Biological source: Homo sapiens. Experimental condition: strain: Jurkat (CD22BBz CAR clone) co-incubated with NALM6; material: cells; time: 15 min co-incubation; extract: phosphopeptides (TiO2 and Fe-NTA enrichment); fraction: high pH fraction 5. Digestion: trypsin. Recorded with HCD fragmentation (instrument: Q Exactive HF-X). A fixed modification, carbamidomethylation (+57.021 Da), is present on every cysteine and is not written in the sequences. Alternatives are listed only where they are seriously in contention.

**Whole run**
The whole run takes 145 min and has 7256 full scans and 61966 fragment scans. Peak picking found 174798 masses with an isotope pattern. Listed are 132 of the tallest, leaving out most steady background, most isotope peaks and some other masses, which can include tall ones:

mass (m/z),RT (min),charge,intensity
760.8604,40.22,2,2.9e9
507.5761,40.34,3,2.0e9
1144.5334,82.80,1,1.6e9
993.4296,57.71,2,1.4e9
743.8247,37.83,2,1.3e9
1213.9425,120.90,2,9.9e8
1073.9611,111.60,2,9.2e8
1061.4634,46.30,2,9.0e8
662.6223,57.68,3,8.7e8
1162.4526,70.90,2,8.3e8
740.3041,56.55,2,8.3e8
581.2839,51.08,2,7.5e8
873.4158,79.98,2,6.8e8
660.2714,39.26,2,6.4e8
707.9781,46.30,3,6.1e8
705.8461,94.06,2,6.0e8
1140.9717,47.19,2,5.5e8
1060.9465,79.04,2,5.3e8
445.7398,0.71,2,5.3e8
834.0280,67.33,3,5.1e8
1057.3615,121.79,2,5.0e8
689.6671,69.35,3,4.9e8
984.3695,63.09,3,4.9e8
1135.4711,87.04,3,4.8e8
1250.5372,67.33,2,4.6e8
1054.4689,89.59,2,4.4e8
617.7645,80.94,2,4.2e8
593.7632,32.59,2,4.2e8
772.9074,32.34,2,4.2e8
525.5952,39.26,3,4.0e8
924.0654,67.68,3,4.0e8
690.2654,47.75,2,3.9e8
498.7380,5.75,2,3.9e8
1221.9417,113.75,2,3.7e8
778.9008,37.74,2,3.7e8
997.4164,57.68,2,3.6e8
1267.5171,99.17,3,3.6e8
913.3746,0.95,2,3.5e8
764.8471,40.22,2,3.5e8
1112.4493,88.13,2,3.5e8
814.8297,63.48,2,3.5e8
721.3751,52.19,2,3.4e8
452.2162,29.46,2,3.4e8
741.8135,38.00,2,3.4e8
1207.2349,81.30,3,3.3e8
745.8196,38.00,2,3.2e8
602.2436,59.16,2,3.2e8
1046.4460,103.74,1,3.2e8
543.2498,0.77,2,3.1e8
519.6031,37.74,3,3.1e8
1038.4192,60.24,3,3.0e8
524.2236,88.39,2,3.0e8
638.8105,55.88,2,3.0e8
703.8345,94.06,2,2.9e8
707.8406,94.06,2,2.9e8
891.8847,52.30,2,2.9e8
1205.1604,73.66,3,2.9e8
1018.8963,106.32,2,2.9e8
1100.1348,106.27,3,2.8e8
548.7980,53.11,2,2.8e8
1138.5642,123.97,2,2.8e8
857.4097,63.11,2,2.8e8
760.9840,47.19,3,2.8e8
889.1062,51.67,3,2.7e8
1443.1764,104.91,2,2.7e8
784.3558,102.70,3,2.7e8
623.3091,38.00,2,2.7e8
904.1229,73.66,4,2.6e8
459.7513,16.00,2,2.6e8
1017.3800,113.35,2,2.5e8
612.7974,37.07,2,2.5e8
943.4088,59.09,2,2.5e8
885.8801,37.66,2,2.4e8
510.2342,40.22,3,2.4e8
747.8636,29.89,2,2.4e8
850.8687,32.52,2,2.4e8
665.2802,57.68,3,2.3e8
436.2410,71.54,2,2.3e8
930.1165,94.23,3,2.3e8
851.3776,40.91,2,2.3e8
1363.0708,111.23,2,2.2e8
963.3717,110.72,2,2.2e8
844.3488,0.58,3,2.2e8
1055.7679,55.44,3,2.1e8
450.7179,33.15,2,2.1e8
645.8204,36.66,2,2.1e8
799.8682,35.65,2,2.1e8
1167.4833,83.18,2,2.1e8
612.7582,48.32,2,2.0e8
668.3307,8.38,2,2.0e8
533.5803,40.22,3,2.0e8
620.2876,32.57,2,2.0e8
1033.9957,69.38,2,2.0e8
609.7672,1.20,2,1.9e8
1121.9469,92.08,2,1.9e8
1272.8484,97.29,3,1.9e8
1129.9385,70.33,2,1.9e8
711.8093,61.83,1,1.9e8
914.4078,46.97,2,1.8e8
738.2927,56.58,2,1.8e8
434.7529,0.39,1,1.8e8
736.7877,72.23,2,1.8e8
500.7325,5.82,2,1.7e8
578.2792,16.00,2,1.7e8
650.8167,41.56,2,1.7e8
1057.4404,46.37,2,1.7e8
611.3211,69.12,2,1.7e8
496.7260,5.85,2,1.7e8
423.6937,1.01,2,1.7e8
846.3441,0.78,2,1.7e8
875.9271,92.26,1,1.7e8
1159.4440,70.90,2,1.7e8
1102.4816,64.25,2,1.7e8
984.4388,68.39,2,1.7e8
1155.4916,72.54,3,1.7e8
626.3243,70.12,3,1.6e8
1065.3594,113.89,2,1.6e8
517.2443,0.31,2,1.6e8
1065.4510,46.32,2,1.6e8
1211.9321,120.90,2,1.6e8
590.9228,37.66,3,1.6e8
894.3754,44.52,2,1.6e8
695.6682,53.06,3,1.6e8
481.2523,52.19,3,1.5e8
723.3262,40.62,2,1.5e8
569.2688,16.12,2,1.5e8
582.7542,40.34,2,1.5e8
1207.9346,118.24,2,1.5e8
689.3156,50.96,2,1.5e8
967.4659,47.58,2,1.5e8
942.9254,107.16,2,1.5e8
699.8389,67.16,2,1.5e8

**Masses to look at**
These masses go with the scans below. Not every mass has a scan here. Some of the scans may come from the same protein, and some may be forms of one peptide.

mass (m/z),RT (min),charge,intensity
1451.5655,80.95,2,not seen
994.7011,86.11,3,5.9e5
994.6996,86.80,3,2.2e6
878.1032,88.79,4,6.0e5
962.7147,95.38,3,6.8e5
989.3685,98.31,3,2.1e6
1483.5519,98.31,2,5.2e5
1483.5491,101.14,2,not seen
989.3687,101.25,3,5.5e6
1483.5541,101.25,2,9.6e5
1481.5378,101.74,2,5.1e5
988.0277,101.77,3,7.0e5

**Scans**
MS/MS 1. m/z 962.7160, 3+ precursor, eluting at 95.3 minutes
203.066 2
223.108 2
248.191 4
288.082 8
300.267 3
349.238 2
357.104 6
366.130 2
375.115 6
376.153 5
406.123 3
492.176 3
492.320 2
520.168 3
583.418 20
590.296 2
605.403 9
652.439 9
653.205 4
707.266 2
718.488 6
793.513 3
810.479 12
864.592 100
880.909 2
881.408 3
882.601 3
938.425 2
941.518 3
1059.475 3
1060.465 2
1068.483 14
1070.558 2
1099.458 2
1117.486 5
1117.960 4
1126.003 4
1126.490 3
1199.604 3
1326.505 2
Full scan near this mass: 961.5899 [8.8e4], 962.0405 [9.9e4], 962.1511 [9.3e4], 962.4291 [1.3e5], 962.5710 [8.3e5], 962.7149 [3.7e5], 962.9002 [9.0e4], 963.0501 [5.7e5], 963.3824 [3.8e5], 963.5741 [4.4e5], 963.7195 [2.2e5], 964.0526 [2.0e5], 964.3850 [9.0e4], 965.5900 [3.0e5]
Ions assigned: y2 +PK(+4.03) at 248.19, y3 +T at 349.24, y7 at 810.48, y8 +M at 941.52, y9 +E at 1070.56, y10 +E at 1199.60, b3 +DGD at 288.08, b4 +S at 375.12, b6 +YD at 653.21, y15-H3PO4++ at 880.91, y16-H3PO4++ at 938.43, y18-H3PO4++ at 1068.48, y19-H3PO4++ at 1126.00, b4-H2O at 357.10, b5-H2O at 520.17, internal DSY at 366.13, internal YDP at 376.15, y15-H3PO4++ iso1 at 881.41
Best candidate: DGDSYDPYDFS(+79.97)DTEEEMPQVHTPK(+4.03)
How sure: 70%
Not ruled out: DGDSYDPYDFSDT(+79.97)EEEMPQVHTPK(+4.03) (prob. 25%)
Localization is not certain.

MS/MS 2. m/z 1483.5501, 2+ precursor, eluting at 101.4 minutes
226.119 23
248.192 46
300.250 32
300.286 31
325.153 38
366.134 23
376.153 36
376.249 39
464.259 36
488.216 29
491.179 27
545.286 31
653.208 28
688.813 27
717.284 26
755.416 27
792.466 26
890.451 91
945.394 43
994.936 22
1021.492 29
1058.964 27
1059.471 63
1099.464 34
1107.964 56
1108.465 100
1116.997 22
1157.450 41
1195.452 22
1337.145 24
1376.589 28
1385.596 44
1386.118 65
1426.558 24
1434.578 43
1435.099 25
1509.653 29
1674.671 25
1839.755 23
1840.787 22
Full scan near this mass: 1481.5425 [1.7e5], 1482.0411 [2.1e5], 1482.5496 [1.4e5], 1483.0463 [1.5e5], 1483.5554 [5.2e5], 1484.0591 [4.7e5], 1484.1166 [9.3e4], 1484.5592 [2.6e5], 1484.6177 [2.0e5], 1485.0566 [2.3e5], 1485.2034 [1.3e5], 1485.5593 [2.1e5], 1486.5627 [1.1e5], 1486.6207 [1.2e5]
Ions assigned: y2 +PK(+4.03) at 248.19, y7 at 890.45, y8 +M at 1021.49, y12 at 1509.65, y18++ at 1157.45, b6 at 653.21, y7-H3PO4 at 792.47, y15-H3PO4 at 1840.79, y18-H3PO4++ at 1108.47, precursor-H3PO4++ at 1434.58, internal DSY at 366.13, internal YDP at 376.15, internal DPYD at 491.18
Best candidate: DGDSYDPYDFS(+79.97)DTEEEMPQVHT(+79.97)PK(+4.03)
How sure: 60%
Not ruled out: DGDSYDPYDFSDT(+79.97)EEEMPQVHT(+79.97)PK(+4.03) (prob. 15%); DGDSYDPY(+79.97)DFSDTEEEMPQVHT(+79.97)PK(+4.03) (prob. 10%)
Localization is not certain.

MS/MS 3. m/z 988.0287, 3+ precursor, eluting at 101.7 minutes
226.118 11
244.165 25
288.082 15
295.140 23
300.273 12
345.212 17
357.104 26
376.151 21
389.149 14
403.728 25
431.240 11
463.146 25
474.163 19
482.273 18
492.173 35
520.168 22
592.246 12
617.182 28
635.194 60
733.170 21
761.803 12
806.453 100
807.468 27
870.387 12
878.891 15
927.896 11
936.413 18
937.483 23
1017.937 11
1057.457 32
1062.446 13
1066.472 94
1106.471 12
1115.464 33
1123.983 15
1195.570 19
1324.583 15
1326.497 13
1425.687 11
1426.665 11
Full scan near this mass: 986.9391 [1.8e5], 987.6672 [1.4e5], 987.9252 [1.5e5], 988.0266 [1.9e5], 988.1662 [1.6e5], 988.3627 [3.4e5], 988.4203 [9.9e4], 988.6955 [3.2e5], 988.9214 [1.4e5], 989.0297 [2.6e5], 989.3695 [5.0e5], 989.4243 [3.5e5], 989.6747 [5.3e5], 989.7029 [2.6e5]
Ions assigned: y2 +PK at 244.17, y3 +T at 345.21, y4 +H at 482.27, y7 +PQV at 806.45, y7++ at 403.73, y8 +M at 937.48, y10 +EE at 1195.57, y12 +TE at 1425.69, y15++ +FS(+79.97)D at 927.90, y18++ +PYD at 1115.46, b3 +DGD at 288.08, b6 +S(+79.97)YD at 733.17, y15-H3PO4++ at 878.89, y16-H3PO4++ at 936.41, y17-H3PO4++ at 1017.94, y18-H3PO4++ at 1066.47, y18-H2O++ at 1106.47, y19-H3PO4++ at 1123.98, b4-H3PO4 at 357.10, b5-H3PO4 at 520.17, b6-H3PO4 at 635.19, internal PQ at 226.12, internal YDP at 376.15
Best candidate: DGDS(+79.97)YDPYDFS(+79.97)DTEEEMPQVHTPK
How sure: 90%
Not ruled out: DGDS(+79.97)YDPYDFSDT(+79.97)EEEMPQVHTPK (prob. 5%)
Localization is not certain.

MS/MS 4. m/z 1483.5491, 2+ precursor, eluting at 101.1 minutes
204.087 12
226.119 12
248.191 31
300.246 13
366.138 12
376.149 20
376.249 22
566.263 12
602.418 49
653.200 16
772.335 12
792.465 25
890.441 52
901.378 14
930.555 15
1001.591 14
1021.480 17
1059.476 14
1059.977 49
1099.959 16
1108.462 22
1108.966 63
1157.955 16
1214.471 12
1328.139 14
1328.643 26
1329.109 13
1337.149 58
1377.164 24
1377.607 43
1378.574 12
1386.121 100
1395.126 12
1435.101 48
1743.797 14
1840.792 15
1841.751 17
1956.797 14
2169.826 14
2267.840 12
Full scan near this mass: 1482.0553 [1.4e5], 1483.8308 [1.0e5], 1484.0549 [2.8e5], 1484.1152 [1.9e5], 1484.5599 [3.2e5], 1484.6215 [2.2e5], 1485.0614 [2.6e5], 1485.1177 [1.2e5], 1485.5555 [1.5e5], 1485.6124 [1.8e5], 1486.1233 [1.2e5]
Ions assigned: y2 +PK(+4.03) at 248.19, y4 +HT(+79.97) at 566.26, y7 +PQV at 890.44, y8 +M at 1021.48, b6 at 653.20, y7-H3PO4 at 792.47, y18-H3PO4++ at 1108.46
Best candidate: DGDSYDPYDFS(+79.97)DTEEEMPQVHT(+79.97)PK(+4.03)
How sure: 50%
Not ruled out: DGDSYDPYDFSDT(+79.97)EEEMPQVHT(+79.97)PK(+4.03) (prob. 35%); something else (prob. 15%)
Localization is not certain.

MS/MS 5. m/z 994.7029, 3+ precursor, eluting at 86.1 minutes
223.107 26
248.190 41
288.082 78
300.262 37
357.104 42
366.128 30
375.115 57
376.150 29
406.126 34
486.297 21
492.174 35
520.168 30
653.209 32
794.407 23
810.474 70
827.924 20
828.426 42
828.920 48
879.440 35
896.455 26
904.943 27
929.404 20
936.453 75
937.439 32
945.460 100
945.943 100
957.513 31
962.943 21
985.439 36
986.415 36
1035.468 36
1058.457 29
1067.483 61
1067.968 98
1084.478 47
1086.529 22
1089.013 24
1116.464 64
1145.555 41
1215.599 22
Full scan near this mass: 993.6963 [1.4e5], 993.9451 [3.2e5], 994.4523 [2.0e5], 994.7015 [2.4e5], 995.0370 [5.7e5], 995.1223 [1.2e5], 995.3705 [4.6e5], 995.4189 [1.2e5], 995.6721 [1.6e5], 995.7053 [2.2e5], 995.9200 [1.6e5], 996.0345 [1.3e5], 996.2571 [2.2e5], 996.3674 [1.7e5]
Against scan 3, this peptide measures about 20.02 Da heavier. Shared peaks include scan 3's b3. Shifted by that mass: that scan's y8 to 957.51, y10 to 1215.60.
Ions assigned: y2 +PK(+4.03) at 248.19, y4 +HT at 486.30, y7 +PQV at 810.47, y8 +M(+15.99) at 957.51, y10 +EE at 1215.60, b3 +DGD at 288.08, b4 +S at 375.12, b6 +YD at 653.21, y18-H3PO4++ at 1116.46, b4-H2O at 357.10, b5-H2O at 520.17, internal DSY at 366.13, internal YDP at 376.15, internal EEM(+15.99) at 406.13
Best candidate: DGDSYDPYDFS(+79.97)DT(+79.97)EEEM(+15.99)PQVHTPK(+4.03)
How sure: 55%
Not ruled out: DGDSYDPY(+79.97)DFS(+79.97)DTEEEM(+15.99)PQVHTPK(+4.03) (prob. 25%); DGDSYDPY(+79.97)DFSDT(+79.97)EEEM(+15.99)PQVHTPK(+4.03) (prob. 10%)
Localization is not certain.

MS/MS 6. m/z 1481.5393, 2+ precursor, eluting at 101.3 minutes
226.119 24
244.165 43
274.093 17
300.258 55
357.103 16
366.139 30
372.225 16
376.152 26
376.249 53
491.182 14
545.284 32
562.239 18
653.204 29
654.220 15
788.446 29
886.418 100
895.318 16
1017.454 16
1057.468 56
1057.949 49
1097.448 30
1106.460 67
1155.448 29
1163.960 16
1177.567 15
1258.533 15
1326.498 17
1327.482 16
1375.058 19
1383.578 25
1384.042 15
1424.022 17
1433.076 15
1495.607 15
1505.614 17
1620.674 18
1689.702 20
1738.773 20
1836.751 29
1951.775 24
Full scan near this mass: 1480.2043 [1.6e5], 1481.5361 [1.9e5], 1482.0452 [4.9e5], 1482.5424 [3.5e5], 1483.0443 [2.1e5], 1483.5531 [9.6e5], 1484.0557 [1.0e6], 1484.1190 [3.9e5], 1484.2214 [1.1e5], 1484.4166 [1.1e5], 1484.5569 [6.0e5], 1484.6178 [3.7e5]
Ions assigned: y2 +PK at 244.17, y4 +HT(+79.97) at 562.24, y7 +PQV at 886.42, y8 +M at 1017.45, y13 at 1620.67, y18++ at 1155.45, y23++ at 1424.02, b6 at 653.20, y7-H3PO4 at 788.45, y10-H3PO4 at 1177.57, y15-H3PO4 at 1836.75, y16-H3PO4 at 1951.78, y18-H3PO4++ at 1106.46, y19-H3PO4++ at 1163.96, b4-H2O at 357.10, b8-H2O at 895.32, internal PQ at 226.12, internal YDP at 376.15
Best candidate: DGDSYDPYDFS(+79.97)DTEEEMPQVHT(+79.97)PK
How sure: 90%
Not ruled out: DGDSYDPYDFSDT(+79.97)EEEMPQVHT(+79.97)PK (prob. 5%)
Localization is not certain.

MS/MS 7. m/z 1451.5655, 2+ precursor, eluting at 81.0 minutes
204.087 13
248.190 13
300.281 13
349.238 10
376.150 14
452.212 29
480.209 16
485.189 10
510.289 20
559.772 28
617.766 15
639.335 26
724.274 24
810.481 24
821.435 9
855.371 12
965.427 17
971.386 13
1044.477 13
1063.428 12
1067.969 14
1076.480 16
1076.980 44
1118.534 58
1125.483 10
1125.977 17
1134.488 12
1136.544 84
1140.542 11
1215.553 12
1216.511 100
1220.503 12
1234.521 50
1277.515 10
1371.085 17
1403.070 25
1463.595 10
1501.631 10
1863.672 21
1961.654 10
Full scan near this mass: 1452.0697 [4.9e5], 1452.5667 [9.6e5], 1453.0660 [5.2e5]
Ions assigned: y2 +PK(+4.03) at 248.19, y3 +T at 349.24, y7 at 810.48, y18++ at 1125.48, y14-H2O++ at 855.37, y18-H3PO4++ at 1076.48, y18++ iso1 at 1125.98
Best candidate: DGDSYDPYDFS(+79.97)DTEEEM(+15.99)PQVHTPK(+4.03)
How sure: 30%
Not ruled out: DGDSYDPYDFSDT(+79.97)EEEM(+15.99)PQVHTPK(+4.03) (prob. 30%); something else (prob. 40%)
Localization is not certain.

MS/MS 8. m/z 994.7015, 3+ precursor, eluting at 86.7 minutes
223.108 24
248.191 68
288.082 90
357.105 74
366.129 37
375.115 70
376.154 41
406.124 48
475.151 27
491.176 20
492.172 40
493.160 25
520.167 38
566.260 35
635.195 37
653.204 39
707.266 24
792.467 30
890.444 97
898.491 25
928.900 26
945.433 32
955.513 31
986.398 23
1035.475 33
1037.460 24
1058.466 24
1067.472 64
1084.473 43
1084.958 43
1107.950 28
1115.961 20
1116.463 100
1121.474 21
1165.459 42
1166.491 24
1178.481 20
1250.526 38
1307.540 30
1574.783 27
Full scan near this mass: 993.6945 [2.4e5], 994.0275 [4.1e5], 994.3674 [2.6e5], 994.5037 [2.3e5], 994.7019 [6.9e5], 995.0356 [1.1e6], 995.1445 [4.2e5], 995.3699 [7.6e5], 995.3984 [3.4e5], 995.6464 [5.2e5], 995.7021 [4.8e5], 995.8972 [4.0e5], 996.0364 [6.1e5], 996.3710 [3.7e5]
Ions assigned: y2 +PK(+4.03) at 248.19, y4 +HT(+79.97) at 566.26, y7 +PQV at 890.44, y18++ at 1165.46, b3 +DGD at 288.08, b4 +S at 375.12, b6 +YD at 653.20, y7-H3PO4 at 792.47, y16-H3PO4++ at 986.40, y18-H3PO4++ at 1116.46, b4-H2O at 357.11, b5-H2O at 520.17, b6-H2O at 635.20, internal DSY at 366.13, internal EEM(+15.99) at 406.12, internal DPYD at 491.18
Best candidate: DGDSYDPYDFS(+79.97)DTEEEM(+15.99)PQVHT(+79.97)PK(+4.03)
How sure: 55%
Not ruled out: DGDSYDPYDFSDT(+79.97)EEEM(+15.99)PQVHT(+79.97)PK(+4.03) (prob. 30%); something else (prob. 15%)
Localization is not certain.

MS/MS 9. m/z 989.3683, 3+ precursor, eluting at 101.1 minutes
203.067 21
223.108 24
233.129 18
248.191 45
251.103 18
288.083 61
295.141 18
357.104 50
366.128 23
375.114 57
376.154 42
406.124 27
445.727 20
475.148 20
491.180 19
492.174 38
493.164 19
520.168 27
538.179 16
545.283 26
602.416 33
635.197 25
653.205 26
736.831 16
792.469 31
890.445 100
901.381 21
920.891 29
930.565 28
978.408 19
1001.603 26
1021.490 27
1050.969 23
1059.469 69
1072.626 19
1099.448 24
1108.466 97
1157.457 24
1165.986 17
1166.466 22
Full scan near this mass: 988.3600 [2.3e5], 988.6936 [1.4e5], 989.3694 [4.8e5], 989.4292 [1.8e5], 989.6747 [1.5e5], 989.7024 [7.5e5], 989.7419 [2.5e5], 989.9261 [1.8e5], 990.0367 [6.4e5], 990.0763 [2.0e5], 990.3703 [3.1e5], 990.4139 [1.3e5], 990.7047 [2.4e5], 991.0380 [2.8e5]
Against scan 6, this peptide measures about 4.02 Da heavier. Recurring here: scan 6's b6. Shifted by that mass, divided by the ion's charge: that scan's y2 to 248.19, y7 to 890.45, y8 to 1021.49, y18++ to 1157.46.
Ions assigned: y2 +PK(+4.03) at 248.19, y7 at 890.45, y7++ at 445.73, y8 +M at 1021.49, y18++ at 1157.46, b3 +DGD at 288.08, b4 +S at 375.11, b5 +Y at 538.18, b6 +D at 653.21, y7-H3PO4 at 792.47, y15-H3PO4++ at 920.89, y16-H3PO4++ at 978.41, y18-H3PO4++ at 1108.47, y19-H3PO4++ at 1165.99, b4-H2O at 357.10, b5-H2O at 520.17, b6-H2O at 635.20, internal DS at 203.07, internal SY-CO at 223.11, internal SY at 251.10, internal DSY at 366.13, internal YDP at 376.15, internal DPYD at 491.18
Best candidate: DGDSYDPYDFS(+79.97)DTEEEMPQVHT(+79.97)PK(+4.03)
How sure: 65%
Not ruled out: DGDSYDPYDFSDT(+79.97)EEEMPQVHT(+79.97)PK(+4.03) (prob. 25%)
Localization is not certain.

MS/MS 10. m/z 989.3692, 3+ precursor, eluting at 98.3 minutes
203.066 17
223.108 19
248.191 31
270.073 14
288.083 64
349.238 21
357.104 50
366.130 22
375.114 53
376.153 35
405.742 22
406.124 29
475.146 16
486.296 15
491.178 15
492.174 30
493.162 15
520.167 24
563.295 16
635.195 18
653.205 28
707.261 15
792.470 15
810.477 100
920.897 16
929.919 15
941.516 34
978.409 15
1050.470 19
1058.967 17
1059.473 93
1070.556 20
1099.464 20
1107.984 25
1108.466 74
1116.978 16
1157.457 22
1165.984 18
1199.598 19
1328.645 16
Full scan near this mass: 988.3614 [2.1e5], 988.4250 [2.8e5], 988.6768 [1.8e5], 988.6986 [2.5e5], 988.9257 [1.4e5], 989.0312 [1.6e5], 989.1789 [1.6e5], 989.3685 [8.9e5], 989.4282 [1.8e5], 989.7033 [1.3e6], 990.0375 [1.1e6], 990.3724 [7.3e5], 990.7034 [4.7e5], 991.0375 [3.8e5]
Against scan 3, this peptide measures about 4.02 Da heavier. The peaks in common include scan 3's b3. Moved by the same mass, divided by the ion's charge: that scan's y2 to 248.19, y3 to 349.24, y4 to 486.30, y7 to 810.48, y7++ to 405.74.
Ions assigned: y2 +PK(+4.03) at 248.19, y3 +T at 349.24, y4 +H at 486.30, y7 +PQV at 810.48, y7++ at 405.74, y8 +M at 941.52, y9 +E at 1070.56, y10 +E at 1199.60, y11 +E at 1328.65, y18++ at 1157.46, b3 +DGD at 288.08, b4 +S at 375.11, b6 +YD at 653.21, y7-H2O at 792.47, y15-H3PO4++ at 920.90, y16-H3PO4++ at 978.41, y18-H3PO4++ at 1108.47, y19-H3PO4++ at 1165.98, b3-H2O at 270.07, b4-H2O at 357.10, b5-H2O at 520.17, b6-H2O at 635.20, internal DS at 203.07, internal DSY at 366.13, internal YDP at 376.15, internal DPYD at 491.18, internal PQVHT at 563.30
Best candidate: DGDSYDPYDFS(+79.97)DT(+79.97)EEEMPQVHTPK(+4.03)
How sure: 85%
Not ruled out: DGDSYDPY(+79.97)DFS(+79.97)DTEEEMPQVHTPK(+4.03) (prob. 10%)
Localization is not certain.

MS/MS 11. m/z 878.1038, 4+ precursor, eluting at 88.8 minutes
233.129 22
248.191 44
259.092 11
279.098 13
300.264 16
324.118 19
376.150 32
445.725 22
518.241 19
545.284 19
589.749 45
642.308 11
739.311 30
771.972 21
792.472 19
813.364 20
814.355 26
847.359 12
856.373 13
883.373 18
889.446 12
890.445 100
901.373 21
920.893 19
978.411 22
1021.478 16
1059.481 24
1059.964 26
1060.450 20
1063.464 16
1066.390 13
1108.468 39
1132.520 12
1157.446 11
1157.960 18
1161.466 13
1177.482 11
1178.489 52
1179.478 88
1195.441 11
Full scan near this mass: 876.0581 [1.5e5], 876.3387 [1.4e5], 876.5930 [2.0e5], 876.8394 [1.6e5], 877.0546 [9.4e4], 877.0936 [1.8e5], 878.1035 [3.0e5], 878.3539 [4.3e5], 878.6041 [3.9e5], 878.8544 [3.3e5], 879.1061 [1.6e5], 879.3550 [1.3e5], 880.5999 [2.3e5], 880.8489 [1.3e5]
Ions assigned: y2 +PK(+4.03) at 248.19, y7 at 890.45, y7++ at 445.73, y8 +M at 1021.48, y18++ at 1157.45, y18+++ at 771.97, y7-H3PO4 at 792.47, y9-H2O at 1132.52, y14-H3PO4++ at 847.36, y15-H3PO4++ at 920.89, y16-H3PO4++ at 978.41, y18-H3PO4++ at 1108.47, b3-NH3 at 324.12, b6-NH3 at 642.31, b8-H2O at 813.36, b8-NH3 at 814.36, b9-NH3 at 901.37, b10-H2O at 1063.46, b11-H2O at 1178.49, b11-NH3 at 1179.48, b11-H2O++ at 589.75, internal EE at 259.09, internal YD at 279.10, internal YDP at 376.15
Best candidate: QPDAK(+4.03)DGDSYDPYDFS(+79.97)DTEEEMPQVHT(+79.97)PK(+4.03)
How sure: 65%
Not ruled out: QPDAK(+4.03)DGDSYDPYDFSDT(+79.97)EEEMPQVHT(+79.97)PK(+4.03) (prob. 20%)
Localization is not certain.

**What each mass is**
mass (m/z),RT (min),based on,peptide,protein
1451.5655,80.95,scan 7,DGDSYDPYDFS(+79.97)DTEEEM(+15.99)PQVHTPK(+4.03) (only a guess),"MCM3, if the peptide is right"
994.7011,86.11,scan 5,DGDSYDPYDFS(+79.97)DT(+79.97)EEEM(+15.99)PQVHTPK(+4.03) (site uncertain),MCM3
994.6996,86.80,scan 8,DGDSYDPYDFS(+79.97)DTEEEM(+15.99)PQVHT(+79.97)PK(+4.03) (site uncertain),MCM3
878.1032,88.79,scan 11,QPDAK(+4.03)DGDSYDPYDFS(+79.97)DTEEEMPQVHT(+79.97)PK(+4.03) (site uncertain),MCM3
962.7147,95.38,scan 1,DGDSYDPYDFS(+79.97)DTEEEMPQVHTPK(+4.03) (site uncertain),MCM3
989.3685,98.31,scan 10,DGDSYDPYDFS(+79.97)DT(+79.97)EEEMPQVHTPK(+4.03) (site uncertain),MCM3
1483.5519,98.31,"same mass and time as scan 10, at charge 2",DGDSYDPYDFS(+79.97)DT(+79.97)EEEMPQVHTPK(+4.03) (site uncertain),MCM3
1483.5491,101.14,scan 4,DGDSYDPYDFS(+79.97)DTEEEMPQVHT(+79.97)PK(+4.03) (site uncertain),MCM3
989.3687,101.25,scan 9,DGDSYDPYDFS(+79.97)DTEEEMPQVHT(+79.97)PK(+4.03) (site uncertain),MCM3
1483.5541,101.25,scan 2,DGDSYDPYDFS(+79.97)DTEEEMPQVHT(+79.97)PK(+4.03) (site uncertain),MCM3
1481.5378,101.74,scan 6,DGDSYDPYDFS(+79.97)DTEEEMPQVHT(+79.97)PK (site uncertain),MCM3
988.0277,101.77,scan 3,DGDS(+79.97)YDPYDFS(+79.97)DTEEEMPQVHTPK (site uncertain),MCM3

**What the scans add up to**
- Scans 1, 2, 3, 4, 5, 6, 8, 9, 10 and 11: 2 peptides of DNA replication licensing factor MCM3 (MCM3, P25205). These scans cover residues 696-724 of its 808 residues. Scan 7 may belong here too.